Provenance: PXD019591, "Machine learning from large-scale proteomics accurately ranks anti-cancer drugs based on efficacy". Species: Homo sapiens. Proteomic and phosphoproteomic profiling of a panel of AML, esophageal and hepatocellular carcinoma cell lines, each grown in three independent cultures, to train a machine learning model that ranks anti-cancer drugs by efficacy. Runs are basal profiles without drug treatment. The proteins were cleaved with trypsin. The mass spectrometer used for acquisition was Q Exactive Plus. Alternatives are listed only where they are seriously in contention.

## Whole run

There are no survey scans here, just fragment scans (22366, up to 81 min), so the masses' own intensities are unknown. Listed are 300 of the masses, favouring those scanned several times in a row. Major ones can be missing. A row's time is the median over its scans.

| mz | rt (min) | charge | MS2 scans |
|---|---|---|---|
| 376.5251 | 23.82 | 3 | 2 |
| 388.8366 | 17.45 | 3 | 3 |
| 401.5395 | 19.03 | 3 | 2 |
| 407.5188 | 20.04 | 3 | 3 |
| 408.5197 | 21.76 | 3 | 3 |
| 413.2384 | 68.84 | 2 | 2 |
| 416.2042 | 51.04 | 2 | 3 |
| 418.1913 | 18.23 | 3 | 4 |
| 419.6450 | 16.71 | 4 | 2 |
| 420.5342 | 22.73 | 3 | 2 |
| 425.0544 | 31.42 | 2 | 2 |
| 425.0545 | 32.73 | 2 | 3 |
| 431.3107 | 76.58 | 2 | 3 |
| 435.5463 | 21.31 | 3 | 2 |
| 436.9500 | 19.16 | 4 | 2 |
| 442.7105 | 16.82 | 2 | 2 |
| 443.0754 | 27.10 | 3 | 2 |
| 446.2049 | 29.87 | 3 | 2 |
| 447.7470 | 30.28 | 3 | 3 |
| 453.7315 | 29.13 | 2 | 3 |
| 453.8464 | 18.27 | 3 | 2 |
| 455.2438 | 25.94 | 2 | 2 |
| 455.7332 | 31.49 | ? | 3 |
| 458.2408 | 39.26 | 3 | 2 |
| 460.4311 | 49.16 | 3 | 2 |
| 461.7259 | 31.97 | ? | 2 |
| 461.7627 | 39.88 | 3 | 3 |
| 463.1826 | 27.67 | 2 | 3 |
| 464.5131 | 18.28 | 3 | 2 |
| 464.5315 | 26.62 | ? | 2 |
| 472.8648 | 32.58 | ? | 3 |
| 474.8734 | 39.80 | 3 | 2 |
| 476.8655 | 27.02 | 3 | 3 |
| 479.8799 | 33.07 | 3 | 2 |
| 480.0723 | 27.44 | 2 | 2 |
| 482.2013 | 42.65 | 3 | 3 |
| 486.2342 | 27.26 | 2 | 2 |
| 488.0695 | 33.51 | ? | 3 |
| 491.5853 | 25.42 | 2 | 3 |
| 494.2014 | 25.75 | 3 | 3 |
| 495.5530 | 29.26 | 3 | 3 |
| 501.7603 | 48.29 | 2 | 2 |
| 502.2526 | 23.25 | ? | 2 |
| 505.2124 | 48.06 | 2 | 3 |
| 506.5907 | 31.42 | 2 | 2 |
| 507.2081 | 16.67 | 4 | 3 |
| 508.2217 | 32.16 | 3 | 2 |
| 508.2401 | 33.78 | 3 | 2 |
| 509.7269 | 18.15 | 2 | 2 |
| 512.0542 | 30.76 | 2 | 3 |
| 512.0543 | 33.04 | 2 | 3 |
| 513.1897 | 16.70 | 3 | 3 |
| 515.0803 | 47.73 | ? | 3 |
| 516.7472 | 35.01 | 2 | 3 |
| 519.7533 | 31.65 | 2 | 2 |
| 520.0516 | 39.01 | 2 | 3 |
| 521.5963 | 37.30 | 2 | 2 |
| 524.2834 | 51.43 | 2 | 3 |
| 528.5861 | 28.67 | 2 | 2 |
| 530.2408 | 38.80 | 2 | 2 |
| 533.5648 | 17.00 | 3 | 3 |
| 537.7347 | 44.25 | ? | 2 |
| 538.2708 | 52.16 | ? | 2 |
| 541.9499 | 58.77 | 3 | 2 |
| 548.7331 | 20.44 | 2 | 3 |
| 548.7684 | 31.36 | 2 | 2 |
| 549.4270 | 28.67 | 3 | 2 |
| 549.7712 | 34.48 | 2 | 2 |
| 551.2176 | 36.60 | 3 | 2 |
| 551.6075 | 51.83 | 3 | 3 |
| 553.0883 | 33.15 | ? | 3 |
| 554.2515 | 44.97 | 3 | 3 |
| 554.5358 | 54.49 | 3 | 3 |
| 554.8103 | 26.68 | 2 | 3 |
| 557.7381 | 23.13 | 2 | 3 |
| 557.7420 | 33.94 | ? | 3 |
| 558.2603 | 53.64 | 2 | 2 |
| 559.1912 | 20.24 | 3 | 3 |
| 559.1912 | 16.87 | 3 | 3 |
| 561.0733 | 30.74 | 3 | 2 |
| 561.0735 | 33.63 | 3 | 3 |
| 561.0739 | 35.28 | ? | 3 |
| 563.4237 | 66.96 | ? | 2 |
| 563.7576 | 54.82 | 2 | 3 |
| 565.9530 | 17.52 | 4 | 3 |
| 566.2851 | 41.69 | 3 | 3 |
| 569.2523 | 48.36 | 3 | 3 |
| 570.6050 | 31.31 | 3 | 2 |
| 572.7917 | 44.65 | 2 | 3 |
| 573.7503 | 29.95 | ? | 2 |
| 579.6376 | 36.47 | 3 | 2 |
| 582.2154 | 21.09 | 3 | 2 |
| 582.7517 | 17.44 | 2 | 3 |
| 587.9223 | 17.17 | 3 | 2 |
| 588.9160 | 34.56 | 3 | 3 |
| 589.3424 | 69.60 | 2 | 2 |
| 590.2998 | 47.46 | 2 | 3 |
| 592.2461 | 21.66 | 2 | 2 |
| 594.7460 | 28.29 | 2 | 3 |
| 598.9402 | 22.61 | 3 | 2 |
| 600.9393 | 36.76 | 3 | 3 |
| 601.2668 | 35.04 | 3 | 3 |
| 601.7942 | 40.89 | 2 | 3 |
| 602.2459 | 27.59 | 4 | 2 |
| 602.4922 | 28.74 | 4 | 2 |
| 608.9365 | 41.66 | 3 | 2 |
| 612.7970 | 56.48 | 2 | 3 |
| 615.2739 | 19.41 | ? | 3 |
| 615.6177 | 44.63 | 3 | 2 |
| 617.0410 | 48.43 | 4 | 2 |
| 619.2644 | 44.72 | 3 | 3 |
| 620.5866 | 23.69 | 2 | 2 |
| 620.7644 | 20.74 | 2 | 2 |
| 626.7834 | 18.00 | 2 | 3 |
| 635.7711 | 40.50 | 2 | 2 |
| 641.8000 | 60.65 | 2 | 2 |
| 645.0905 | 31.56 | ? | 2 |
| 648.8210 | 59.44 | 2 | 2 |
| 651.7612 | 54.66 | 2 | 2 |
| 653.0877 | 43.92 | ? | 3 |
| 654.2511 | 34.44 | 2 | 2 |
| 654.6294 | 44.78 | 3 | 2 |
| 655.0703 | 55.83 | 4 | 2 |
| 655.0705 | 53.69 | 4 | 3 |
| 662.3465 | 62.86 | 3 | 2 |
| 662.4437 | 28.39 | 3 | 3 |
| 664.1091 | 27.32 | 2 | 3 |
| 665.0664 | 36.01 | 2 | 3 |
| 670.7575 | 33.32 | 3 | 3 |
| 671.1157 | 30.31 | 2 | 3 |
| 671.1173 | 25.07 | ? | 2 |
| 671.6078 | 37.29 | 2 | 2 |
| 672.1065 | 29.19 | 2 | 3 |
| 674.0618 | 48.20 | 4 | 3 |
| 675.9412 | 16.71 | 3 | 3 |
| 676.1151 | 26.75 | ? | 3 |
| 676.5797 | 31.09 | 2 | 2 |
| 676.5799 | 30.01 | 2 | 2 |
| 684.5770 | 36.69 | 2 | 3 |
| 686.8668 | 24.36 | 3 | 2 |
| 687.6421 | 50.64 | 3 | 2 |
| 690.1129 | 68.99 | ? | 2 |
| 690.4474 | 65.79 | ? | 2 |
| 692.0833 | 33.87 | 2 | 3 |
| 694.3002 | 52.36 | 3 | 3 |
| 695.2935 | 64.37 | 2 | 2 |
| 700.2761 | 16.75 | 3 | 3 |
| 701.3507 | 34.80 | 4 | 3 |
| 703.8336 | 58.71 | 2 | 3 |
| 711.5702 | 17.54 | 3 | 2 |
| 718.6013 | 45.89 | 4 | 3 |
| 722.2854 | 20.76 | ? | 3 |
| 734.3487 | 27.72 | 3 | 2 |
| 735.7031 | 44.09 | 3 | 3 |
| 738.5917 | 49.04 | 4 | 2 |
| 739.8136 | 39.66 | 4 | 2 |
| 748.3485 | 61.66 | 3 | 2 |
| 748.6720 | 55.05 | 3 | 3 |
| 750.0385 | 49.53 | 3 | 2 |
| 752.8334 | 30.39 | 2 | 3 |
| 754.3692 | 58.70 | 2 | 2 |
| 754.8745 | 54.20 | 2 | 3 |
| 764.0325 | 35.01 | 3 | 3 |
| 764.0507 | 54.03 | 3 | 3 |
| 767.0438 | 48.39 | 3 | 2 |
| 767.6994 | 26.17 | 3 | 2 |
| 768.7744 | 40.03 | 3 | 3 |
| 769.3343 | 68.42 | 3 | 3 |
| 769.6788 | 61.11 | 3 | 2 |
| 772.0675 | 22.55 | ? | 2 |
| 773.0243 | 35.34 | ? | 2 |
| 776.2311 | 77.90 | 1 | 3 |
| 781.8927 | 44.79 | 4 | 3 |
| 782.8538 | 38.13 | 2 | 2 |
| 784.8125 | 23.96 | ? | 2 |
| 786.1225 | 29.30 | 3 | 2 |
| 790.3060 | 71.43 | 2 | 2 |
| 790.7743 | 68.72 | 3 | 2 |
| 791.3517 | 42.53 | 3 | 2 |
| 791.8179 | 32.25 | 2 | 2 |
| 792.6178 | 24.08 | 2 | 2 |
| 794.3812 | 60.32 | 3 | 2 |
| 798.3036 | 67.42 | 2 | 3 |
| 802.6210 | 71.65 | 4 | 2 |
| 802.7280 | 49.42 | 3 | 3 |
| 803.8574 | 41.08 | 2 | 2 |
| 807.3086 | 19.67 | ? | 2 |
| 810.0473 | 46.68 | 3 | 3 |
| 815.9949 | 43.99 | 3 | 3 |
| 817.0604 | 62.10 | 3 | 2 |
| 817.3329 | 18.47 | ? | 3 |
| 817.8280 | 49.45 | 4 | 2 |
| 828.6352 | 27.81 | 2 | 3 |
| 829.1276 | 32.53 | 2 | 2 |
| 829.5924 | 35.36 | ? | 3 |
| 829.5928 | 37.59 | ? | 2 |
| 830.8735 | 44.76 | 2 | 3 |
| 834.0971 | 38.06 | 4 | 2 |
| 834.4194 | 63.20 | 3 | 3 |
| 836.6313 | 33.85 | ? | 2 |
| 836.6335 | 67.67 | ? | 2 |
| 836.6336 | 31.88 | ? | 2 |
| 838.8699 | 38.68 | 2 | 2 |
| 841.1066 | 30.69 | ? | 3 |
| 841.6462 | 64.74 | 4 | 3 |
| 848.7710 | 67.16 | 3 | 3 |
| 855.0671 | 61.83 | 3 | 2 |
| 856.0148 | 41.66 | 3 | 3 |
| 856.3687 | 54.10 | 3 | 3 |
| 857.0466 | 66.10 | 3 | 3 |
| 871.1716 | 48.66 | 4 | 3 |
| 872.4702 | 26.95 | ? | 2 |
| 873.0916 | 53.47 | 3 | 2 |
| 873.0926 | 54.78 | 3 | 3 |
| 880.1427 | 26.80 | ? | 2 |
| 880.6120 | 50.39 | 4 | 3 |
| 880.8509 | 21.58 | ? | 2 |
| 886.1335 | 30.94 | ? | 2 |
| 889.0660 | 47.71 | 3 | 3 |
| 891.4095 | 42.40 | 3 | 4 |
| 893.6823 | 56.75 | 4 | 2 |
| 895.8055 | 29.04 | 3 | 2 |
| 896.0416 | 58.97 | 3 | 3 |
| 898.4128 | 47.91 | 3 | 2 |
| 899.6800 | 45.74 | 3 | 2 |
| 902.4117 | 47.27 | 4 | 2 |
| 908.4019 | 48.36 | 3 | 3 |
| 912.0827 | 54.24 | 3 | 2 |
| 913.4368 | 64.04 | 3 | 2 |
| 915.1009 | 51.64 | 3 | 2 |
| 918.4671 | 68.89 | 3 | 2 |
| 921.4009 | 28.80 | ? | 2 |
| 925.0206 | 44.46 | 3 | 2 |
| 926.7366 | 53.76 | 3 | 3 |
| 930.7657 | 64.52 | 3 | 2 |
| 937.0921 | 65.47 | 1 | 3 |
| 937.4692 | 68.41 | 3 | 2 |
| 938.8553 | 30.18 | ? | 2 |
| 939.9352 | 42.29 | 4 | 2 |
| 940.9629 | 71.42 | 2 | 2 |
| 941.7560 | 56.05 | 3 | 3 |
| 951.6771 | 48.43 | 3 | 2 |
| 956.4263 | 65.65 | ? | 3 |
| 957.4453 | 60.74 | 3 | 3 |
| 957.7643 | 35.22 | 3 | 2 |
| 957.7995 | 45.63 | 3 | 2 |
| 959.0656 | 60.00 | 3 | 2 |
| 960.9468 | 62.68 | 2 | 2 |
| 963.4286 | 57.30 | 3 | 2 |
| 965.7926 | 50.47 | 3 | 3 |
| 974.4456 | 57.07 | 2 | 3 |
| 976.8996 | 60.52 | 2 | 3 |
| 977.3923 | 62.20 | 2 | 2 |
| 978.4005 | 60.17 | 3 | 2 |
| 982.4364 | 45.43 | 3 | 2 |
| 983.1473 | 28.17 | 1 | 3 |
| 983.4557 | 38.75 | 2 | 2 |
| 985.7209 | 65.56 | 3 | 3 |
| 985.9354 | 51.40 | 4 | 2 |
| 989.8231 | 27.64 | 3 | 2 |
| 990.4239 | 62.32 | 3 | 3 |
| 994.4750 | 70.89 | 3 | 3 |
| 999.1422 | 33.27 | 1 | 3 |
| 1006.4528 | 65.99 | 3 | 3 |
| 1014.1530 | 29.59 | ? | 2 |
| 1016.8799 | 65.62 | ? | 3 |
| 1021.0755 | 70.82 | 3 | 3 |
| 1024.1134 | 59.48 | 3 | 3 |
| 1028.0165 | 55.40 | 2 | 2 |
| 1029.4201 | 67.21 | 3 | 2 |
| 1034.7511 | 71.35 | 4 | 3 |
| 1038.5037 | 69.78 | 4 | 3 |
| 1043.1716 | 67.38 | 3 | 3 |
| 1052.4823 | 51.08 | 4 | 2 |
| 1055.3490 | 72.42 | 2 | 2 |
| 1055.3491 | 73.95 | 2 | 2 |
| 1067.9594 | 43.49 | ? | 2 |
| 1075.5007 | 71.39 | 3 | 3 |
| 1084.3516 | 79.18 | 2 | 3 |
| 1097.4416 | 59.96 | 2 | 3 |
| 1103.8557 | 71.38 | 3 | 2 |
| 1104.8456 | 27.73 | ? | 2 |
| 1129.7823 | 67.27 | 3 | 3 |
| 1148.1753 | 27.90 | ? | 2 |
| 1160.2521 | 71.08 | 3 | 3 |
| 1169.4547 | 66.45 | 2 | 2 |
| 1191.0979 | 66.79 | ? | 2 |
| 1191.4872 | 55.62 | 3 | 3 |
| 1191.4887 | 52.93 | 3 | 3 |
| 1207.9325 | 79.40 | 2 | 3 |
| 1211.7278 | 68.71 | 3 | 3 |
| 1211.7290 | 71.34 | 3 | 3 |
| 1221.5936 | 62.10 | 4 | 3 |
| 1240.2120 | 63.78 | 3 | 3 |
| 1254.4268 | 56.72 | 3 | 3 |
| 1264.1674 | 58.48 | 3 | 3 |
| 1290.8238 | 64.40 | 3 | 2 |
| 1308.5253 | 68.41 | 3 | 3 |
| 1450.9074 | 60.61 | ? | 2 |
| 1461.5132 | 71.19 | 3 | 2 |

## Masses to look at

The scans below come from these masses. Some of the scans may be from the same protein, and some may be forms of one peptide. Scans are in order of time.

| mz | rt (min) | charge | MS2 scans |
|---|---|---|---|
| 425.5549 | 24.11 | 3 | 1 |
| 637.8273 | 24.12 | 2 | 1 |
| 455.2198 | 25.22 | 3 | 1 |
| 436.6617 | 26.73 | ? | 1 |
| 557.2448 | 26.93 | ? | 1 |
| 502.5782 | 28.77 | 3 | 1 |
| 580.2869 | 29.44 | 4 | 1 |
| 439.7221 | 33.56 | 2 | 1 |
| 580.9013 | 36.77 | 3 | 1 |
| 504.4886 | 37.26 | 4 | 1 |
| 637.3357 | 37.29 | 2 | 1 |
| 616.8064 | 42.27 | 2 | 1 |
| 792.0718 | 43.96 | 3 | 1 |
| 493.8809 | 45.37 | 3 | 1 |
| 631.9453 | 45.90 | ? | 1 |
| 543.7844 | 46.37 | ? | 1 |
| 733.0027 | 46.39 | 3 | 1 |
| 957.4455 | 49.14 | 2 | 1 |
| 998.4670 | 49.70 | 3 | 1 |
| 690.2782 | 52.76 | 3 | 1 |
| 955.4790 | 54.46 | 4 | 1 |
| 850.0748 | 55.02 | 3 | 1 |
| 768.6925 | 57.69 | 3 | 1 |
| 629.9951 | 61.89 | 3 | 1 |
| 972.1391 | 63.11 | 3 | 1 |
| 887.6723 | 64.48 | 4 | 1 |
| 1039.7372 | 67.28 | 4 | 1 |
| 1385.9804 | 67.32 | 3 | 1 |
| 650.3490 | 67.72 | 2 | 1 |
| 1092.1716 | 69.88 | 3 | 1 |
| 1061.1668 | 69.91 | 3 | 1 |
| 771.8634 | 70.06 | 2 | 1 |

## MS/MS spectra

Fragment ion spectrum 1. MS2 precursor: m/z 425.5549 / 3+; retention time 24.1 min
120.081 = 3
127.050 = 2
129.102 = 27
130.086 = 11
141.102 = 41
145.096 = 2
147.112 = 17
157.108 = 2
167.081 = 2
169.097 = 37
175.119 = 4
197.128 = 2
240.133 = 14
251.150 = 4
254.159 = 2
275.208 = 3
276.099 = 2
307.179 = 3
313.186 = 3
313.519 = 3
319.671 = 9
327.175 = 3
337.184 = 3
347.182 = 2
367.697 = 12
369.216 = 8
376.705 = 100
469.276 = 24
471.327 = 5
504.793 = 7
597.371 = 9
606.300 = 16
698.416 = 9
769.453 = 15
Top candidate: APAPAATGS(+79.97)PVKK
Certainty: 0.95
Next best: -
Protein: MYND-type zinc finger-containing chromatin reader ZMYND8 (ZMYND8, Q9ULU4)
Marked peaks: 141.102 is a2, 169.097 is b2, 129.102 is y1-H2O, 469.276 is y10-H3PO4++, 147.112 is y1, 769.453 is y8-H3PO4, 240.133 is b3, 130.086 is y1-NH3, 597.371 is y6-H3PO4, 698.416 is y7-H3PO4, 319.671 is y5++, 504.793 is y11-H3PO4++, 471.327 is y4, 337.184 is b4, 275.208 is y2, 197.128 is int PV

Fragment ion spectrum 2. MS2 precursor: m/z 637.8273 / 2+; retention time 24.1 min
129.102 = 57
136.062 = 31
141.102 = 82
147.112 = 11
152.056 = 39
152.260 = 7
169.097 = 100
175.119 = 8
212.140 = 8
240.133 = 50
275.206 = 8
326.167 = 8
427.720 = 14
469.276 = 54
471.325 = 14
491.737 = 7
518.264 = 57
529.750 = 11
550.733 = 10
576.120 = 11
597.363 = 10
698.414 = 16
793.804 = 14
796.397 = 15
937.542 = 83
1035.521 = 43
Same neutral mass as scan 1, in a different charge state and at about the same time. The peaks in common include that scan's b2, b3, y1, y2 and y4.
Top candidate: APAPAATGS(+79.97)PVKK
Certainty: 0.90
Next best: APAPAAT(+79.97)GSPVKK - 0.10
Protein: MYND-type zinc finger-containing chromatin reader ZMYND8 (ZMYND8, Q9ULU4)
Marked peaks (first sequence): 169.097 is b2, 937.542 is y10-H3PO4, 141.102 is a2, 518.264 is y10++, 129.102 is y1-H2O, 469.276 is y10-H3PO4++, 240.133 is b3, 1035.521 is y10, 698.414 is y7-H3PO4, 796.397 is y7, 471.325 is y4, 147.112 is y1, 212.140 is a3, 275.206 is y2

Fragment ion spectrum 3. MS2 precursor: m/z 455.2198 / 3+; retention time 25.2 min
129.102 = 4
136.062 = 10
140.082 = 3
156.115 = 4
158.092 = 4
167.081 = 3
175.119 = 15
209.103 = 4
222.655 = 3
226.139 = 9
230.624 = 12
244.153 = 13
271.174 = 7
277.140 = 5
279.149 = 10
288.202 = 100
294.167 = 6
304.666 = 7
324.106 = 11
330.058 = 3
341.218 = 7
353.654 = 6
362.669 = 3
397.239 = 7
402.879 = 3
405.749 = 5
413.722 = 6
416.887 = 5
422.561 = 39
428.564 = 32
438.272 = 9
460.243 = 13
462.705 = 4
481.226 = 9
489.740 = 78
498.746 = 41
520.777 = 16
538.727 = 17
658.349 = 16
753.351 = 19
Top candidate: RS(+79.97)PERPTGDLR
Certainty: 0.99
Next best: -
Protein: Zinc finger CCCH domain-containing protein 13 (ZC3H13, Q5T200)
Marked peaks: 288.202 is y2, 489.740 is b9-H3PO4++, 422.561 is precursor-H3PO4+++, 538.727 is b9++, 658.349 is y6, 520.777 is y9++, 175.119 is y1, 324.106 is b2, 304.666 is b5-H3PO4++, 271.174 is y2-NH3, 353.654 is b5++, 158.092 is y1-NH3

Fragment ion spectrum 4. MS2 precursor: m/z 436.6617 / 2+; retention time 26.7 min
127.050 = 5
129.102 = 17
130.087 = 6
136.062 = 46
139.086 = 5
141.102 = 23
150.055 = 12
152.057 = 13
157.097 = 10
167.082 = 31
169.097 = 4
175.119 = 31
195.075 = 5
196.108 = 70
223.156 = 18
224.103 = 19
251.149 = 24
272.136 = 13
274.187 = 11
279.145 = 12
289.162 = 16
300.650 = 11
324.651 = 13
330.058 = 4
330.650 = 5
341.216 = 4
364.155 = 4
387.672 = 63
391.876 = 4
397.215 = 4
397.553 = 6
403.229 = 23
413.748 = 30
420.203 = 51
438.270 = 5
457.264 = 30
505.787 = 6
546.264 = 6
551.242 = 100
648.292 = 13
Top candidate: GS(+79.97)PMMNR
Certainty: 0.99
Next best: -
Protein: Nuclear receptor corepressor 1 (NCOR1, O75376)
Marked peaks: 551.242 is y4, 387.672 is precursor-H3PO4++, 420.203 is y3, 175.119 is y1, 224.103 is b3-H3PO4, 289.162 is y2, 648.292 is y5, 272.136 is y2-NH3, 324.651 is y5++, 127.050 is b2-H3PO4

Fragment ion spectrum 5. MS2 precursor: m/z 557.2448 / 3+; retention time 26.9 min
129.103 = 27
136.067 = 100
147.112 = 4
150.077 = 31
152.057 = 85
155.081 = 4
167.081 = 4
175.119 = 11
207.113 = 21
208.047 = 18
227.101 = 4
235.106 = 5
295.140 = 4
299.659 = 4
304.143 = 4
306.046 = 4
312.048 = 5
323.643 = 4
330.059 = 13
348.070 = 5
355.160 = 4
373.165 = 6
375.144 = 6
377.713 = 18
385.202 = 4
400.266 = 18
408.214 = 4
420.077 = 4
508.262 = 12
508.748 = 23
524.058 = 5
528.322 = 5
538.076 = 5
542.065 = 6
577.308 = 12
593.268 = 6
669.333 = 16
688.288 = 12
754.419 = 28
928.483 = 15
Top candidate: YADS(+79.97)PGASSPEQPKR
Certainty: 0.99
Next best: -
Protein: ETS-related transcription factor Elf-1 (ELF1, P32519)
Marked peaks: 754.419 is y6, 207.113 is a2, 377.713 is y6++, 400.266 is y3, 928.483 is y8, 175.119 is y1, 528.322 is y4, 235.106 is b2, 355.160 is int PEQ

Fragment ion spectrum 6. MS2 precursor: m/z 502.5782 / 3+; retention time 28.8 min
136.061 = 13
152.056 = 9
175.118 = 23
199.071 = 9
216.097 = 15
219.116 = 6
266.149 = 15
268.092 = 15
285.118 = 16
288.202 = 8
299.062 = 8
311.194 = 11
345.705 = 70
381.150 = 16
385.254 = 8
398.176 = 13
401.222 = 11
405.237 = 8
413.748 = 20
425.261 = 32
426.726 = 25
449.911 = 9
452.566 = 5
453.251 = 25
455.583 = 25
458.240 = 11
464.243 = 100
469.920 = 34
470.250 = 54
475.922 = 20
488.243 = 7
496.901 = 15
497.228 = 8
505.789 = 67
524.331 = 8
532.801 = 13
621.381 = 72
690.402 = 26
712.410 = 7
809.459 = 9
Top candidate: unknown

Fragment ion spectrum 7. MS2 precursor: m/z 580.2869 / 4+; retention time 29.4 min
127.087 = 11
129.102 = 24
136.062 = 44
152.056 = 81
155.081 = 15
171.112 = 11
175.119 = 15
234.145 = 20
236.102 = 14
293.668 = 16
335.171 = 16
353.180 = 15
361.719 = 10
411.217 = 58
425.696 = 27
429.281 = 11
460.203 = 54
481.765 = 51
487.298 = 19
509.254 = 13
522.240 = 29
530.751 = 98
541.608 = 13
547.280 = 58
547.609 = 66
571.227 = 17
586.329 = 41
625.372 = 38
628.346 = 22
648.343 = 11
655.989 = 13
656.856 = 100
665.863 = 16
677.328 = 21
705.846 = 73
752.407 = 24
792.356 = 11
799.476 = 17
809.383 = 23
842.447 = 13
Top candidate: PGPTPSGTNVGSSGRS(+79.97)PSKAVAAR
Certainty: 0.60
Next best: PGPTPSGTNVGS(+79.97)SGRSPSKAVAAR - 0.15; PGPTPSGTNVGSS(+79.97)GRSPSKAVAAR - 0.15
Protein: Protein transport protein Sec61 subunit beta (SEC61B, P60468)
Marked peaks (first sequence): 656.856 is y14-H3PO4++, 705.846 is y14++, 809.383 is b9, 628.346 is y13-H3PO4++, 677.328 is y13++, 487.298 is y5, 799.476 is y8, 335.171 is b4-H2O, 175.119 is y1, 155.081 is b2, 353.180 is b4, 655.989 is y20+++, 842.447 is y18-H3PO4++, 792.356 is b9-NH3, 127.087 is a2

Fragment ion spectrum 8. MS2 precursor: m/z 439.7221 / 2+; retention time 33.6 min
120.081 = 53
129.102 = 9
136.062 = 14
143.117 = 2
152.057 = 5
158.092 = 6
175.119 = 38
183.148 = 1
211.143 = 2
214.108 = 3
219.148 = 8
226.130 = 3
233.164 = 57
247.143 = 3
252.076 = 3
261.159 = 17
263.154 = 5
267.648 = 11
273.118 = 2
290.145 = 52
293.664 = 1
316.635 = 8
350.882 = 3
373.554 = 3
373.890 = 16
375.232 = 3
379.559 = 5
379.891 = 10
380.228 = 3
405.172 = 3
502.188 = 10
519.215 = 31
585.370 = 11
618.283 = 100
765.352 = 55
Top candidate: IFVNDDR
Certainty: 0.99
Next best: -
Protein: Interleukin enhancer-binding factor 3 (ILF3, Q12906)
Marked peaks: 618.283 is y5, 233.164 is a2, 765.352 is y6, 120.081 is F immonium, 290.145 is y2, 175.119 is y1, 519.215 is y4, 261.159 is b2, 502.188 is y4-NH3, 219.148 is int FV-CO, 158.092 is y1-NH3, 405.172 is y3, 247.143 is int FV, 273.118 is y2-NH3

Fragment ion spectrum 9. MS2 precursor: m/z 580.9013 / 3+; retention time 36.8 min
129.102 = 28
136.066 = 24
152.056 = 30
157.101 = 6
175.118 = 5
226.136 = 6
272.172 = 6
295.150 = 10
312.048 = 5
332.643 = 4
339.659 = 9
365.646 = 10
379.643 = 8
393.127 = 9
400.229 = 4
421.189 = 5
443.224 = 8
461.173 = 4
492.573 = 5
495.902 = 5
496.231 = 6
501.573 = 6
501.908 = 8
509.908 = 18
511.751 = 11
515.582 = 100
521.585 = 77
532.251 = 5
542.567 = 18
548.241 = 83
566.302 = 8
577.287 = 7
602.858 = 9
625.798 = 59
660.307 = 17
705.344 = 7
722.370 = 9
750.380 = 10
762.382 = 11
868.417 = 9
Top candidate: S(+79.97)RS(+79.97)PMHYMYRPR
Certainty: 0.99
Next best: -
Protein: Zinc finger protein 638 (ZNF638, Q14966)
Marked peaks: 548.241 is precursor-H3PO4+++, 625.798 is y9++, 660.307 is y10-H3PO4++, 511.751 is y7++, 393.127 is b3-H3PO4, 868.417 is y6-NH3, 722.370 is y5, 379.643 is b6-H3PO4++, 443.224 is y6++, 705.344 is y5-NH3, 272.172 is y2, 175.118 is y1, 461.173 is b7-H3PO4++

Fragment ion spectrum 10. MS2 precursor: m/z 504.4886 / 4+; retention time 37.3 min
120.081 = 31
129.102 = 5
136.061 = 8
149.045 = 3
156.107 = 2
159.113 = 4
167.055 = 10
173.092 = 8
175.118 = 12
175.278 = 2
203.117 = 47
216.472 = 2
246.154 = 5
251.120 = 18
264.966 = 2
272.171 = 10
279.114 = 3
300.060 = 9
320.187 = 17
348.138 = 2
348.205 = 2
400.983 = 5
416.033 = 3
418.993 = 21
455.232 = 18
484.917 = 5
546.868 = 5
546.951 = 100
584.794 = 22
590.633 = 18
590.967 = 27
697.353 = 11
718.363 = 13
Top candidate: not identified

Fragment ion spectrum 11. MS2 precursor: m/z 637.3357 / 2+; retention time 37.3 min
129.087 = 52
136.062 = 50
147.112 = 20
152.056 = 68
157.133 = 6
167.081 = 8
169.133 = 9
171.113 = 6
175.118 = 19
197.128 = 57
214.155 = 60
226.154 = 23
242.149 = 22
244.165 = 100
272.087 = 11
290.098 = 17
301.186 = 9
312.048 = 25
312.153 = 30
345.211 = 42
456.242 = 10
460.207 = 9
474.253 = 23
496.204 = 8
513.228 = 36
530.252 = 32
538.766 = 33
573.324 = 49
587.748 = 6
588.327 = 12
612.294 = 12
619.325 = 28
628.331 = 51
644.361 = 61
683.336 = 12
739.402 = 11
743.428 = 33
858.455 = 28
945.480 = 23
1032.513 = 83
Top candidate: QLSSDVAVETPK
Certainty: 0.99
Next best: -
Protein: BMP-2-inducible protein kinase (BMP2K, Q9NSY1)
Marked peaks: 244.165 is y2, 1032.513 is y10, 644.361 is y6, 214.155 is a2, 628.331 is precursor-H2O++, 573.324 is y5, 345.211 is y3, 513.228 is b5-H2O, 743.428 is y7, 312.153 is b3-NH3, 858.455 is y8, 226.154 is y2-H2O, 474.253 is y4, 945.480 is y9, 242.149 is b2, 147.112 is y1, 290.098 is int SSD, 612.294 is b6-H2O, 683.336 is b7-H2O, 272.087 is int SSD-H2O, 456.242 is y4-H2O, 301.186 is a3, 171.113 is int VA

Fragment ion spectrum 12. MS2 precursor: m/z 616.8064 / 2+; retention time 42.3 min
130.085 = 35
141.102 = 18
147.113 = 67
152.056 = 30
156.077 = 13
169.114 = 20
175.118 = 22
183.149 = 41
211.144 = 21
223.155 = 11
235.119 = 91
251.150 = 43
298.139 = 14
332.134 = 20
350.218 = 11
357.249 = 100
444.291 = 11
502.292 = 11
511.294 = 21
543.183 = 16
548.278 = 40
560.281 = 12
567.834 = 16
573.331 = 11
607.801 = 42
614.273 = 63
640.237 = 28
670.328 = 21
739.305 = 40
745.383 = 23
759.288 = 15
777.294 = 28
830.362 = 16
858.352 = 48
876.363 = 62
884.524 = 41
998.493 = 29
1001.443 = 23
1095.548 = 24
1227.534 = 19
Top candidate: HPDIY(+79.97)AVPIK
Certainty: 0.99
Next best: -
Protein: Tight junction protein 2 (TJP2, Q9UDY2)
Marked peaks: 357.249 is y3, 235.119 is b2, 147.113 is y1, 876.363 is b7, 858.352 is b7-H2O, 607.801 is precursor-H2O++, 183.149 is int PI-CO, 739.305 is int PDIY(+79.97)AV, 548.278 is y9++, 130.085 is y1-NH3, 998.493 is y8, 640.237 is int PDIY(+79.97)A, 777.294 is b6, 1095.548 is y9, 211.144 is int PI, 332.134 is b3-H2O, 543.183 is int DIY(+79.97)A, 759.288 is b6-H2O

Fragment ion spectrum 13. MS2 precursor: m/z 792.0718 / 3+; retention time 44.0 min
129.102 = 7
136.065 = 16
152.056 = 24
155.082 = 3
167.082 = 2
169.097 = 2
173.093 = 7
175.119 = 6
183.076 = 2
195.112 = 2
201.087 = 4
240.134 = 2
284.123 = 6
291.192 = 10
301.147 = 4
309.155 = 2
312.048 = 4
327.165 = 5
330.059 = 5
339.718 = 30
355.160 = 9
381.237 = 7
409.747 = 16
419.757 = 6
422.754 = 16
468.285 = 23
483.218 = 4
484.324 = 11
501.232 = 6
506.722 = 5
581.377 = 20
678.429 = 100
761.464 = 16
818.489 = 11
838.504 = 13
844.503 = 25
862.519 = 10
Top candidate: EATAQKPTGSVGSTVTT(+79.97)PPPLVR
Certainty: 0.85
Next best: something else - 0.15
Protein: Transcriptional repressor p66-alpha (GATAD2A, Q86YP4)
Marked peaks: 678.429 is y6, 339.718 is y6++, 581.377 is y5, 761.464 is y7-H3PO4, 484.324 is y4, 291.192 is y5++, 862.519 is y8-H3PO4, 355.160 is b4-H2O, 173.093 is a2, 381.237 is y7-H3PO4++, 175.119 is y1, 501.232 is b5, 284.123 is b3-H2O, 201.087 is b2, 483.218 is b5-H2O, 183.076 is b2-H2O, 195.112 is int PP

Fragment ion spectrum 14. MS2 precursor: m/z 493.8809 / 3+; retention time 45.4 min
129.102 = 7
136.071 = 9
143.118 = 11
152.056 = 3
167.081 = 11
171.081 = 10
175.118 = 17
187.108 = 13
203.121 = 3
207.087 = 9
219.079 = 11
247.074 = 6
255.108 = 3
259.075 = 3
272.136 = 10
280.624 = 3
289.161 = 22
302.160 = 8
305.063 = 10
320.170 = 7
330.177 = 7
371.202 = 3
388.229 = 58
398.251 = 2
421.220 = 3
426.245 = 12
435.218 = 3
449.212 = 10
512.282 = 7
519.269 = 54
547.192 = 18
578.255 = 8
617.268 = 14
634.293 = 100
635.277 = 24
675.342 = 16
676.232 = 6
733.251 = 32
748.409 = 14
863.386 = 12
Top candidate: HS(+79.97)LEEGLDMVNR
Certainty: 0.99
Next best: -
Protein: PABIR family member 2 (PABIR2, Q7Z309)
Marked peaks: 634.293 is y5, 388.229 is y3, 519.269 is y4, 733.251 is b6, 635.277 is b6-H3PO4, 289.161 is y2, 547.192 is b4, 175.118 is y1, 617.268 is y5-NH3, 863.386 is b8-H3PO4, 219.079 is int DM-CO, 272.136 is y2-NH3, 449.212 is b4-H3PO4, 305.063 is b2, 207.087 is b2-H3PO4, 578.255 is b5-H3PO4, 320.170 is b3-H3PO4, 676.232 is b5, 247.074 is int DM, 371.202 is y3-NH3

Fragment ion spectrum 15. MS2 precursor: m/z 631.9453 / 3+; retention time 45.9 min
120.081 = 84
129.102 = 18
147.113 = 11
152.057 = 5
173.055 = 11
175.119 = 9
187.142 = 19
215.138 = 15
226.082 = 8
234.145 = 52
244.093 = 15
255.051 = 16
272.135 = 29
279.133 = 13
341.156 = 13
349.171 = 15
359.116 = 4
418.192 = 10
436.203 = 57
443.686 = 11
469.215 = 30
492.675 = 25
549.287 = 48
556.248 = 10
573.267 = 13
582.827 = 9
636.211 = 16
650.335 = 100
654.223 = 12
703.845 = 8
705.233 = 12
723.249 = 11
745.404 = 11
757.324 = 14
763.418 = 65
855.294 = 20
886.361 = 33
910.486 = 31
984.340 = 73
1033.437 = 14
Top candidate: RDS(+79.97)QSSNEFLTISDSK
Certainty: 0.99
Next best: -
Protein: BMP-2-inducible protein kinase (BMP2K, Q9NSY1)
Marked peaks: 650.335 is y6, 120.081 is F immonium, 984.340 is b8, 763.418 is y7, 436.203 is y4, 234.145 is y2, 549.287 is y5, 886.361 is b8-H3PO4, 910.486 is y8, 469.215 is b4-H3PO4, 272.135 is b2, 492.675 is b8++, 855.294 is b7, 187.142 is int LT-CO, 129.102 is y1-H2O, 636.211 is b5-H2O, 215.138 is int LT, 244.093 is int NE, 349.171 is y3, 757.324 is b7-H3PO4, 1033.437 is b9-H3PO4, 341.156 is b3-H3PO4, 654.223 is b5, 443.686 is b8-H3PO4++, 745.404 is y7-H2O, 147.113 is y1, 723.249 is b6-H2O, 556.248 is b5-H3PO4, 418.192 is y4-H2O, 226.082 is int NE-H2O

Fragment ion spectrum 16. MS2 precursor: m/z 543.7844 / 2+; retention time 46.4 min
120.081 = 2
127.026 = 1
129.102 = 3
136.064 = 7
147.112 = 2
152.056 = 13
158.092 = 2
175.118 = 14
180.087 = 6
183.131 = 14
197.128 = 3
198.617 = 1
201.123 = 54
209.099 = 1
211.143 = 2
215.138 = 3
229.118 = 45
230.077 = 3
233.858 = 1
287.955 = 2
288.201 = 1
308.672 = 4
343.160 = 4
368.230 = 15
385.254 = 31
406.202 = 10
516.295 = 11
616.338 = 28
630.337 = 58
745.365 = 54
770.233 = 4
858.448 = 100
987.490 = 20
Top candidate: VELDNMPLR
Certainty: 0.99
Next best: -
Protein: Non-POU domain-containing octamer-binding protein (NONO, Q15233)
Marked peaks: 858.448 is y7, 630.337 is y5, 201.123 is a2, 745.365 is y6, 229.118 is b2, 385.254 is y3, 987.490 is y8, 368.230 is y3-NH3, 175.118 is y1, 516.295 is y4, 343.160 is int LDN, 230.077 is int DN, 211.143 is int PL, 158.092 is y1-NH3, 288.201 is y2

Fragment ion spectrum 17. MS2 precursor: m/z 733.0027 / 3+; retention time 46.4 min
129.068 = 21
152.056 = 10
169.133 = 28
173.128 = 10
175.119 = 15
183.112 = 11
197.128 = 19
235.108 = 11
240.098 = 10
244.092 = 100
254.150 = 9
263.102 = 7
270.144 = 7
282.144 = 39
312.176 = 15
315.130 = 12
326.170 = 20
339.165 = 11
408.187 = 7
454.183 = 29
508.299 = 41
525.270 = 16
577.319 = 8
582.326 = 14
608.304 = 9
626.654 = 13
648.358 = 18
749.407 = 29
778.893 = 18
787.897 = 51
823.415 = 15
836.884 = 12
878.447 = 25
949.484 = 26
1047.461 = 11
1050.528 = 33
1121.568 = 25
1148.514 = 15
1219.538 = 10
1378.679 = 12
Top candidate: (-17.03)-QVAGDAPVEQATAETAS(+79.97)PVHR
Certainty: 0.99
Next best: -
Protein: Ras-responsive element-binding protein 1 (RREB1, Q92766)
Marked peaks: 244.092 is int AGD, 787.897 is y15-H3PO4++, 508.299 is y4, 282.144 is b3, 1050.528 is y10-H3PO4, 749.407 is y7-H3PO4, 169.133 is int PV-CO, 949.484 is y9-H3PO4, 1121.568 is y11-H3PO4, 878.447 is y8-H3PO4, 326.170 is int PVE, 197.128 is int PV, 648.358 is y6-H3PO4, 312.176 is y2, 175.119 is y1, 1148.514 is y10, 823.415 is y16-H3PO4++, 1378.679 is y13-H3PO4, 836.884 is y15++, 315.130 is int AGDA, 1047.461 is y9, 339.165 is b4, 183.112 is a2, 1219.538 is y11, 254.150 is a3, 577.319 is y5-H3PO4

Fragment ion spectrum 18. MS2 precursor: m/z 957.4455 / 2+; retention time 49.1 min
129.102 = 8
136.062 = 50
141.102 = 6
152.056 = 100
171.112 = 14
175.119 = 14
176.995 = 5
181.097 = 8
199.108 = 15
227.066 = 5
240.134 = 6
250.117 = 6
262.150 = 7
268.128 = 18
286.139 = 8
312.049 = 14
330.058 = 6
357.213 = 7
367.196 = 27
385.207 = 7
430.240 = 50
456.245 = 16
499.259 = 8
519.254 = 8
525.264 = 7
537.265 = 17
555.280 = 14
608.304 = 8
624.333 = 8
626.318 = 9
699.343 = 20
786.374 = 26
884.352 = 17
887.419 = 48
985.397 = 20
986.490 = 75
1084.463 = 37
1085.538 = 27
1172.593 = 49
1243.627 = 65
Top candidate: STPTSVASVVTSAES(+79.97)PASR
Certainty: 0.99
Next best: -
Protein: Transcriptional repressor p66-alpha (GATAD2A, Q86YP4)
Marked peaks: 986.490 is y10-H3PO4, 1243.627 is y13-H3PO4, 430.240 is y4, 1172.593 is y12-H3PO4, 887.419 is y9-H3PO4, 1084.463 is y10, 786.374 is y8-H3PO4, 985.397 is y9, 699.343 is y7-H3PO4, 268.128 is b3-H2O, 884.352 is y8, 456.245 is int PTSVA, 199.108 is int TP, 171.112 is int VA, 555.280 is b6-H2O, 175.119 is y1, 626.318 is b7-H2O, 286.139 is b3, 499.259 is y5-H3PO4, 181.097 is int TP-H2O, 262.150 is y2, 357.213 is int VASV, 385.207 is int PTSV

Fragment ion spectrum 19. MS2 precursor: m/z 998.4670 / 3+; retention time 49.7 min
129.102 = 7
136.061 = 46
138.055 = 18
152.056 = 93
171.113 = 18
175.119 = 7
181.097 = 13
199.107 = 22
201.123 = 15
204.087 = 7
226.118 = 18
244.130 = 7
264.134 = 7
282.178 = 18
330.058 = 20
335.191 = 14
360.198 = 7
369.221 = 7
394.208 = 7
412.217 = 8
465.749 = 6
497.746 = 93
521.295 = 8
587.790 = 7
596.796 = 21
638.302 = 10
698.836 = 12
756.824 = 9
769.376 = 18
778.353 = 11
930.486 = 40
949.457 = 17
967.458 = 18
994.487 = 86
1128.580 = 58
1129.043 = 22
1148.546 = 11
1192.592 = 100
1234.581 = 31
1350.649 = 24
Top candidate: LSVGS(+79.97)VTSRPST(+79.97)PTLGTPTPQTM(+15.99)SVSTK
Certainty: 0.25
Next best: LSVGSVT(+79.97)SRPST(+79.97)PTLGTPTPQTM(+15.99)SVSTK - 0.10; LSVGS(+79.97)VTSRPS(+79.97)TPTLGTPTPQTM(+15.99)SVSTK - 0.10; LSVGS(+79.97)VTS(+79.97)RPSTPTLGTPTPQTM(+15.99)SVSTK - 0.10; something else - 0.45
Protein: Transcription initiation factor TFIID subunit 9 (TAF9, Q16594), if the peptide is right
Marked peaks (first sequence): 1192.592 is y11, 497.746 is y9++, 994.487 is y9, 1128.580 is y11-CH4SO, 930.486 is y9-CH4SO, 1234.581 is b12-H3PO4, 1350.649 is y13, 199.107 is int PT, 596.796 is y11++, 226.118 is int PQ, 967.458 is b9, 171.113 is int LG, 282.178 is b3-H2O, 769.376 is y7, 949.457 is b9-H2O, 201.123 is b2, 335.191 is y3, 181.097 is int PT-H2O, 756.824 is b14-H2O++, 521.295 is y5, 587.790 is y11-H2O++, 129.102 is y1-H2O, 244.130 is int SVG, 465.749 is y9-CH4SO++

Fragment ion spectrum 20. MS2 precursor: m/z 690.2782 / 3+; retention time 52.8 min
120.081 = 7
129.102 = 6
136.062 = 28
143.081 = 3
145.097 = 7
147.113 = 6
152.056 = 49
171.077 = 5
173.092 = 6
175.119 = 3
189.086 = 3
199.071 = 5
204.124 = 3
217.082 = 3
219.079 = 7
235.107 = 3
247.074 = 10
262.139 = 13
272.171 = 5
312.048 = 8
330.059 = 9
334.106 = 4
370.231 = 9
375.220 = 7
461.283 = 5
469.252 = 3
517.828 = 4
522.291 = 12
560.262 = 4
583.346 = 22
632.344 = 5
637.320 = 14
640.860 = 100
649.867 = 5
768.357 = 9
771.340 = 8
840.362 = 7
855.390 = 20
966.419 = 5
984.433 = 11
Top candidate: ATSSHFS(+79.97)ASEESMDFLDK
Certainty: 0.45
Next best: ATS(+79.97)SHFSASEESMDFLDK - 0.20; ATSS(+79.97)HFSASEESMDFLDK - 0.20; ATSSHFSAS(+79.97)EESMDFLDK - 0.10
Protein: MYND-type zinc finger-containing chromatin reader ZMYND8 (ZMYND8, Q9ULU4)
Marked peaks (first sequence): 855.390 is y7, 637.320 is y5, 262.139 is y2, 522.291 is y4, 984.433 is y8, 768.357 is y6, 771.340 is b8-H3PO4, 145.097 is a2, 120.081 is F immonium, 375.220 is y3, 173.092 is b2, 147.113 is y1, 129.102 is y1-H2O, 966.419 is y8-H2O, 334.106 is int SMD

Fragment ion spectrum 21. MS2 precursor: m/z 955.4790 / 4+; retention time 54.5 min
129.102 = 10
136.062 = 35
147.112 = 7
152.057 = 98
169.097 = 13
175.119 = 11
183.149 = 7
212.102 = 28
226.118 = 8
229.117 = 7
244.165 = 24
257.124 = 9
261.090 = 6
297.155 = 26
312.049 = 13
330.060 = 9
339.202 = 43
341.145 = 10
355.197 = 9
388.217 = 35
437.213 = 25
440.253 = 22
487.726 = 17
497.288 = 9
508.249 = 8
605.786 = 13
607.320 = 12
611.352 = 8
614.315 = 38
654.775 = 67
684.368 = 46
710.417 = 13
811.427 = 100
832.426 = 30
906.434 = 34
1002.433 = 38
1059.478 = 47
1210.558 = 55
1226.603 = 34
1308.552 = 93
Top candidate: LIQQQVVTTASAPLQTPGAPNPAQVPASSDS(+79.97)PSQQPK
Certainty: 0.40
Next best: LIQQQVVTTASAPLQTPGAPNPAQVPASS(+79.97)DSPSQQPK - 0.10; LIQQQVVTTASAPLQTPGAPNPAQVPAS(+79.97)SDSPSQQPK - 0.10; something else - 0.40
Protein: E1A-binding protein p400 (EP400, Q96L91), if the peptide is right
Marked peaks (first sequence): 1308.552 is y12, 654.775 is y12++, 1210.558 is y12-H3PO4, 684.368 is y6, 339.202 is int PLQ, 297.155 is int PAQ, 437.213 is int PGAPN, 244.165 is y2, 710.417 is b6, 605.786 is y12-H3PO4++, 607.320 is int PNPAQV, 129.102 is y1-H2O, 355.197 is y3-NH3, 508.249 is int PNPAQ, 611.352 is b5, 226.118 is int PGA, 147.112 is y1

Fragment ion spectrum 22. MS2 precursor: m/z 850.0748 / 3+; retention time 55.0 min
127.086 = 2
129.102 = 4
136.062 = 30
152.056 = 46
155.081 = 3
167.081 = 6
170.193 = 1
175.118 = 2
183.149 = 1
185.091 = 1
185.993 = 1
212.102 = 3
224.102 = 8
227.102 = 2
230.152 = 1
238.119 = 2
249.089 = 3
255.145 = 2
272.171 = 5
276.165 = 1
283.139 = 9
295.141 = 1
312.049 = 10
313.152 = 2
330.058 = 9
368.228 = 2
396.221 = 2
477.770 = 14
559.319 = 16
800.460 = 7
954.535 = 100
Top candidate: M(+15.99)TSS(+79.97)PVGPGTASAGPSLPGGALPTSVR
Certainty: 0.35
Next best: M(+15.99)TS(+79.97)SPVGPGTASAGPSLPGGALPTSVR - 0.10; M(+15.99)TSSPVGPGTAS(+79.97)AGPSLPGGALPTSVR - 0.05; M(+15.99)TSSPVGPGTASAGPS(+79.97)LPGGALPTSVR - 0.05; something else - 0.45
Protein: Nuclear receptor coactivator 6 (NCOA6, Q14686), if the peptide is right
Marked peaks (first sequence): 954.535 is y10, 559.319 is y5, 477.770 is y10++, 283.139 is int PGGA, 800.460 is y8, 155.081 is int GP, 249.089 is b2, 212.102 is int GPG, 175.118 is y1, 396.221 is int PGGAL, 127.086 is int GP-CO, 313.152 is int GPGT, 185.091 is b2-CH4SO

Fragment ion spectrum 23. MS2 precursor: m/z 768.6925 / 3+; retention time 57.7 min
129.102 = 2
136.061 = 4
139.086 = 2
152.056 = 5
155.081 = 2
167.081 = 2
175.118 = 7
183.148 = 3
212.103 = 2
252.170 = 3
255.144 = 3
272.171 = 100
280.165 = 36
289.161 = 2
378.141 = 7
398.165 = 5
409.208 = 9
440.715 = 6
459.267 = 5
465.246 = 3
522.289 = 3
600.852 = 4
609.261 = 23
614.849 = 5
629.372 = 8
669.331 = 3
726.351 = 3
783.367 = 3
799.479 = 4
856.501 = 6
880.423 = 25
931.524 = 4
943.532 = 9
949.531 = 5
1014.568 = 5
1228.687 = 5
Top candidate: S(+79.97)PLELGEKLS(+79.97)PLPGGPGAGDPR
Certainty: 0.99
Next best: -
Protein: NGFI-A-binding protein 2 (NAB2, Q15742)
Marked peaks: 272.171 is y2, 280.165 is b3-H3PO4, 880.423 is y10, 409.208 is b4-H3PO4, 175.118 is y1, 378.141 is b3, 440.715 is y10++, 949.531 is b9-H3PO4, 398.165 is int PGAGD, 783.367 is y9, 669.331 is y7, 522.289 is b5-H3PO4, 255.144 is y2-NH3, 726.351 is y8, 167.081 is b2-H3PO4, 212.103 is int PGG, 155.081 is int PG

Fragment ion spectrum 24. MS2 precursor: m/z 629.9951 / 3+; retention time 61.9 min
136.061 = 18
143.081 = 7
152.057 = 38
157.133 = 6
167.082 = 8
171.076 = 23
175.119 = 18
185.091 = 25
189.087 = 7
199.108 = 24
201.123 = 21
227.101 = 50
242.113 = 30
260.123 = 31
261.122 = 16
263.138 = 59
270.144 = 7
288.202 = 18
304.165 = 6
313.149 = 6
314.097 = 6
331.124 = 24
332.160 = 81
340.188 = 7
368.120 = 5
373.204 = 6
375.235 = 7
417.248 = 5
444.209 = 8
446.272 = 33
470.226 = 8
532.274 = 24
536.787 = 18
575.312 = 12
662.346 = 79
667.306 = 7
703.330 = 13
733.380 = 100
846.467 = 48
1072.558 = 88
Top candidate: STALSQDIPEIASEALSR
Certainty: 0.99
Next best: -
Protein: Enhancer of mRNA-decapping protein 4 (EDC4, Q6P2E9)
Marked peaks: 733.380 is y7, 1072.558 is y10, 662.346 is y6, 227.101 is int PE, 846.467 is y8, 446.272 is y4, 260.123 is b3, 242.113 is b3-H2O, 331.124 is int SQD, 199.108 is int PE-CO, 171.076 is b2-H2O, 201.123 is int LS, 175.119 is y1, 536.787 is y10++, 703.330 is b7, 575.312 is y5, 444.209 is int LSQD, 375.235 is y3, 340.188 is int IPE, 189.087 is b2, 373.204 is b4

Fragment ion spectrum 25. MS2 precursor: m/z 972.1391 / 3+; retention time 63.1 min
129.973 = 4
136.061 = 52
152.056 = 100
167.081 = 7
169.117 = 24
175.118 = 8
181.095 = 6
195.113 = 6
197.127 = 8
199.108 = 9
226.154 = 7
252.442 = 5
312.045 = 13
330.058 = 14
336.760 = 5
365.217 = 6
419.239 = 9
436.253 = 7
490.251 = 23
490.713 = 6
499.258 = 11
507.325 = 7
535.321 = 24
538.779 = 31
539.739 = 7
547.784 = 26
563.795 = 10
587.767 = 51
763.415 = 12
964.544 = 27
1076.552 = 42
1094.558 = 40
Top candidate: VPPLQPMGPTC(+57.02)PTPAPVPPPEAPS(+79.97)PFR
Certainty: 0.90
Next best: -
Protein: Proline-, glutamic acid- and leucine-rich protein 1 (PELP1, Q8IZL8)
Marked peaks: 587.767 is y10++, 1076.552 is y10-H3PO4, 538.779 is y10-H3PO4++, 535.321 is b5, 490.251 is y9-H3PO4++, 763.415 is b7, 419.239 is y3, 175.118 is y1, 197.127 is b2, 436.253 is int PPLQ, 507.325 is a5, 365.217 is int PAPV, 490.713 is y8++

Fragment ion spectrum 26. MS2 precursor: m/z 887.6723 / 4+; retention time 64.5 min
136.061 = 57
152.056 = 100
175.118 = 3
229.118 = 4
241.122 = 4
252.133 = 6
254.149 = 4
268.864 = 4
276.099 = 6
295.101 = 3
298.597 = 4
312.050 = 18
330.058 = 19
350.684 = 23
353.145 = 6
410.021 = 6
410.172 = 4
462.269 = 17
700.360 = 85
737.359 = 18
Top candidate: GAM(+15.99)PPAPVPAGTPAPPGPATMMPDGTLGLT(+79.97)PPTTER
Certainty: 0.20
Next best: GAM(+15.99)PPAPVPAGT(+79.97)PAPPGPATMMPDGTLGLTPPTTER - 0.20; GAM(+15.99)PPAPVPAGTPAPPGPATMMPDGT(+79.97)LGLTPPTTER - 0.10; something else - 0.50
Protein: Non-POU domain-containing octamer-binding protein (NONO, Q15233), if the peptide is right
Marked peaks (first sequence): 700.360 is y6, 350.684 is y6++, 737.359 is b8, 462.269 is int PPAPV, 276.099 is b3, 252.133 is int PPG, 175.118 is y1

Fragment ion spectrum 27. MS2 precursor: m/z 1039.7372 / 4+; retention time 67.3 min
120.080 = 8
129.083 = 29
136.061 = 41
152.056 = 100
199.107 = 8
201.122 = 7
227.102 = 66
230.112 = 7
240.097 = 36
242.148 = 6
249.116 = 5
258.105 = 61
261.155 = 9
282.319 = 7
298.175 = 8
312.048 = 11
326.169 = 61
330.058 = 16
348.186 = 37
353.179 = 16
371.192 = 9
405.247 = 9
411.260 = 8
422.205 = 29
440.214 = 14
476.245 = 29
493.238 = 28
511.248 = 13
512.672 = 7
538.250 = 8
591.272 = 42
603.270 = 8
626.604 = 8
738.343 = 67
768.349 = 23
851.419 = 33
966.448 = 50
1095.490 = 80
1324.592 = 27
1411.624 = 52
Top candidate: EQLSAQELMESGLQIQKS(+79.97)PEPEVLSTQEDLFDQSNK
Certainty: 0.65
Next best: EQLSAQELMES(+79.97)GLQIQKSPEPEVLSTQEDLFDQSNK - 0.20; EQLS(+79.97)AQELMESGLQIQKSPEPEVLSTQEDLFDQSNK - 0.05
Protein: TP53-binding protein 1 (TP53BP1, Q12888)
Marked peaks (first sequence): 1095.490 is y9, 738.343 is y6, 227.102 is int PE, 258.105 is b2, 326.169 is int PEV, 1411.624 is y12, 966.448 is y8, 591.272 is y5, 348.186 is y3, 240.097 is b2-H2O, 851.419 is y7, 476.245 is y4, 1324.592 is y11, 768.349 is b7-H2O, 353.179 is b3-H2O, 440.214 is b4-H2O, 511.248 is b5-H2O, 261.155 is y2, 371.192 is b3, 603.270 is y10-H2O++, 120.080 is F immonium, 199.107 is int PE-CO, 230.112 is a2, 201.122 is int LS, 242.148 is int QL

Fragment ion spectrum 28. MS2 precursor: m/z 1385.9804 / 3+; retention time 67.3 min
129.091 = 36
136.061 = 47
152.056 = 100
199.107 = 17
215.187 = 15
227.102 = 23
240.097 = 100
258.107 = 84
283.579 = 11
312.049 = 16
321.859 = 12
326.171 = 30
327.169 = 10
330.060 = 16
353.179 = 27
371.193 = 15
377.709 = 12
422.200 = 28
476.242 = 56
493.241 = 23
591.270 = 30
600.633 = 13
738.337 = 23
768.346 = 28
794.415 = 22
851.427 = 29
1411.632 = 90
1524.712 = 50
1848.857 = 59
Top candidate: EQLSAQELMESGLQIQKS(+79.97)PEPEVLSTQEDLFDQSNK
Certainty: 0.50
Next best: EQLSAQELMES(+79.97)GLQIQKSPEPEVLSTQEDLFDQSNK - 0.10; something else - 0.40
Protein: TP53-binding protein 1 (TP53BP1, Q12888), if the peptide is right
Marked peaks (first sequence): 240.097 is b2-H2O, 1411.632 is y12, 258.107 is b2, 476.242 is y4, 1524.712 is y13, 591.270 is y5, 326.171 is int PEV, 851.427 is y7, 768.346 is b7-H2O, 353.179 is b3-H2O, 738.337 is y6, 227.102 is int PE, 199.107 is int PE-CO, 371.193 is b3

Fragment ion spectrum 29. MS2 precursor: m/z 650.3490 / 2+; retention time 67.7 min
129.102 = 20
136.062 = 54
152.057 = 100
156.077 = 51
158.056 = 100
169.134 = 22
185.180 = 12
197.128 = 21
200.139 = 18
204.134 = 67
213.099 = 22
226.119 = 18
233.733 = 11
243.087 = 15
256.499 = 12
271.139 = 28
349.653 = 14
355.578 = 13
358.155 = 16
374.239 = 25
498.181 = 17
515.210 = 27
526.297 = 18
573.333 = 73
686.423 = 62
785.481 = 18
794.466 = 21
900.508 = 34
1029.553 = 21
Top candidate: (+43.01)-NIEDVIAQGIGK
Certainty: 0.85
Next best: something else - 0.15
Protein: Large ribosomal subunit protein P2 (RPLP2, P05387)
Marked peaks: 158.056 is b1, 573.333 is y6, 204.134 is y2, 686.423 is y7, 900.508 is y9, 271.139 is b2, 515.210 is b4, 374.239 is y4, 1029.553 is y10, 129.102 is y1-H2O, 785.481 is y8, 498.181 is b4-NH3

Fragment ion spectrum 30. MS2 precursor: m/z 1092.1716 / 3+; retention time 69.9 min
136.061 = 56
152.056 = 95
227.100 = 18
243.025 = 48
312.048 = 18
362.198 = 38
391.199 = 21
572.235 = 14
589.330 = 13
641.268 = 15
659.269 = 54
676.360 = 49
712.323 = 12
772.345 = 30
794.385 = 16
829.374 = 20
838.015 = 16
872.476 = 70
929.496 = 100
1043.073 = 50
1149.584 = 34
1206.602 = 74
Top candidate: S(+79.97)LSEMEIGMVVGGPEASAAATGGYGPVSGAVSGAK
Certainty: 0.50
Next best: SLS(+79.97)EMEIGMVVGGPEASAAATGGYGPVSGAVSGAK - 0.40
Protein: Serum response factor (SRF, P11831)
Marked peaks (first sequence): 929.496 is y11, 1206.602 is y14, 872.476 is y10, 659.269 is b6-H3PO4, 676.360 is y8, 362.198 is y4, 1149.584 is y13, 772.345 is b7-H3PO4, 829.374 is b8-H3PO4, 227.100 is int PE, 589.330 is y7

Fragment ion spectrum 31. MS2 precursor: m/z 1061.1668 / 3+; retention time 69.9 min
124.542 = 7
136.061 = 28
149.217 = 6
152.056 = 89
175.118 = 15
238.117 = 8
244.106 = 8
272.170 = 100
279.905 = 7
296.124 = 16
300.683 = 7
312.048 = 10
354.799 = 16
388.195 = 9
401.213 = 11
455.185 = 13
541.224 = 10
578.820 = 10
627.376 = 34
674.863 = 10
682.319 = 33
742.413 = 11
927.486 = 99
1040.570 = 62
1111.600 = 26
Top candidate: VTAGWPSEPGQGDLNPES(+79.97)PAALGQDLLEPR
Certainty: 0.85
Next best: something else - 0.15
Protein: Ras-responsive element-binding protein 1 (RREB1, Q92766)
Marked peaks: 272.170 is y2, 927.486 is y8, 1040.570 is y9, 627.376 is y5, 1111.600 is y10, 175.118 is y1, 455.185 is int PGQGD, 401.213 is y3, 742.413 is y6, 674.863 is y13-H3PO4++, 244.106 is int GW

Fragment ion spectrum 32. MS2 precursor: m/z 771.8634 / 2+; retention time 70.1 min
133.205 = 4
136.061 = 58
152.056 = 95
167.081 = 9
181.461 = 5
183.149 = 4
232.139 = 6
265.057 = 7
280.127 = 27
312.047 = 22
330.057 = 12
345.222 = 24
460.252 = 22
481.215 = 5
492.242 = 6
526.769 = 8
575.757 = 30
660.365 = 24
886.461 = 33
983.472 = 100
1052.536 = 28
Top candidate: (-17.03)-QAPLPS(+79.97)PESLDLGR
Certainty: 0.99
Next best: -
Protein: Nuclear factor of activated T-cells, cytoplasmic 3 (NFATC3, Q12968)
Marked peaks: 886.461 is y8, 575.757 is y10++, 1052.536 is y10-H3PO4, 280.127 is b3, 345.222 is y3, 660.365 is y6, 460.252 is y4, 526.769 is y10-H3PO4++, 232.139 is y2

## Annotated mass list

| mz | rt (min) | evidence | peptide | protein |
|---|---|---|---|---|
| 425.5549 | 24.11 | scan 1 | APAPAATGS(+79.97)PVKK | ZMYND8 |
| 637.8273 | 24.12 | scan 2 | APAPAATGS(+79.97)PVKK (site uncertain) | ZMYND8 |
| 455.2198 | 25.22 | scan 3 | RS(+79.97)PERPTGDLR | ZC3H13 |
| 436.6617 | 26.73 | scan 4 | GS(+79.97)PMMNR | NCOR1 |
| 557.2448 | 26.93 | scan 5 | YADS(+79.97)PGASSPEQPKR | ELF1 |
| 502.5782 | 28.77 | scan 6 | unassigned | - |
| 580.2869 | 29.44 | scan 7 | PGPTPSGTNVGSSGRS(+79.97)PSKAVAAR (site uncertain) | SEC61B |
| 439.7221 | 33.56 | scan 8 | IFVNDDR | ILF3 |
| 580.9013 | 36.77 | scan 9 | S(+79.97)RS(+79.97)PMHYMYRPR | ZNF638 |
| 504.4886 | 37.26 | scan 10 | unassigned | - |
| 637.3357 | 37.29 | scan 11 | QLSSDVAVETPK | BMP2K |
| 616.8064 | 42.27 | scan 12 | HPDIY(+79.97)AVPIK | TJP2 |
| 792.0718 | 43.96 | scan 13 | EATAQKPTGSVGSTVTT(+79.97)PPPLVR | GATAD2A |
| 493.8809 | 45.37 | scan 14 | HS(+79.97)LEEGLDMVNR | PABIR2 |
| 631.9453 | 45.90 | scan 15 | RDS(+79.97)QSSNEFLTISDSK | BMP2K |
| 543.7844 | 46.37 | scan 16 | VELDNMPLR | NONO |
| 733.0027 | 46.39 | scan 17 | (-17.03)-QVAGDAPVEQATAETAS(+79.97)PVHR | RREB1 |
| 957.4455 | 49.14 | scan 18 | STPTSVASVVTSAES(+79.97)PASR | GATAD2A |
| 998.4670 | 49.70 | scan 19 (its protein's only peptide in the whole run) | LSVGS(+79.97)VTSRPST(+79.97)PTLGTPTPQTM(+15.99)SVSTK (only a guess) | TAF9, if the peptide is right (rests on one peptide) |
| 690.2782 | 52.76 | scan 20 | ATSSHFS(+79.97)ASEESMDFLDK (site uncertain) | ZMYND8 |
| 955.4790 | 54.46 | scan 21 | LIQQQVVTTASAPLQTPGAPNPAQVPASSDS(+79.97)PSQQPK (only a guess) | EP400, if the peptide is right |
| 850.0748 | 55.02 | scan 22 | M(+15.99)TSS(+79.97)PVGPGTASAGPSLPGGALPTSVR (only a guess) | NCOA6, if the peptide is right |
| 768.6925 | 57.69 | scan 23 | S(+79.97)PLELGEKLS(+79.97)PLPGGPGAGDPR | NAB2 |
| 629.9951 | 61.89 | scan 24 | STALSQDIPEIASEALSR | EDC4 |
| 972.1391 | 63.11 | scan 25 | VPPLQPMGPTC(+57.02)PTPAPVPPPEAPS(+79.97)PFR | PELP1 |
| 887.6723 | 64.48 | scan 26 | GAM(+15.99)PPAPVPAGTPAPPGPATMMPDGTLGLT(+79.97)PPTTER (only a guess) | NONO, if the peptide is right |
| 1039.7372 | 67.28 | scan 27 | EQLSAQELMESGLQIQKS(+79.97)PEPEVLSTQEDLFDQSNK (site uncertain) | TP53BP1 |
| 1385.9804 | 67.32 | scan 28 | EQLSAQELMESGLQIQKS(+79.97)PEPEVLSTQEDLFDQSNK (uncertain) | TP53BP1, if the peptide is right |
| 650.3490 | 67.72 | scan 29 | (+43.01)-NIEDVIAQGIGK | RPLP2 |
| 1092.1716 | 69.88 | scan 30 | S(+79.97)LSEMEIGMVVGGPEASAAATGGYGPVSGAVSGAK (site uncertain) | SRF |
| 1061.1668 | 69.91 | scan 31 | VTAGWPSEPGQGDLNPES(+79.97)PAALGQDLLEPR | RREB1 |
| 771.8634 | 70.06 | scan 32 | (-17.03)-QAPLPS(+79.97)PESLDLGR | NFATC3 |

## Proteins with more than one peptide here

- Scans 1, 2 and 20: 2 peptides of MYND-type zinc finger-containing chromatin reader ZMYND8 (ZMYND8, Q9ULU4). These scans cover residues 454-471 and 789-801 of its 1186 residues.
- Scans 11 and 15: 2 peptides of BMP-2-inducible protein kinase (BMP2K, Q9NSY1). These scans cover residues 841-852 and 1027-1042 of its 1161 residues.
- Scans 13 and 18: 2 peptides of Transcriptional repressor p66-alpha (GATAD2A, Q86YP4). These scans cover residues 173-195 and 326-344 of its 633 residues.
- Scans 17 and 31: 2 peptides of Ras-responsive element-binding protein 1 (RREB1, Q92766). These scans cover residues 1304-1324 and 1636-1665 of its 1687 residues.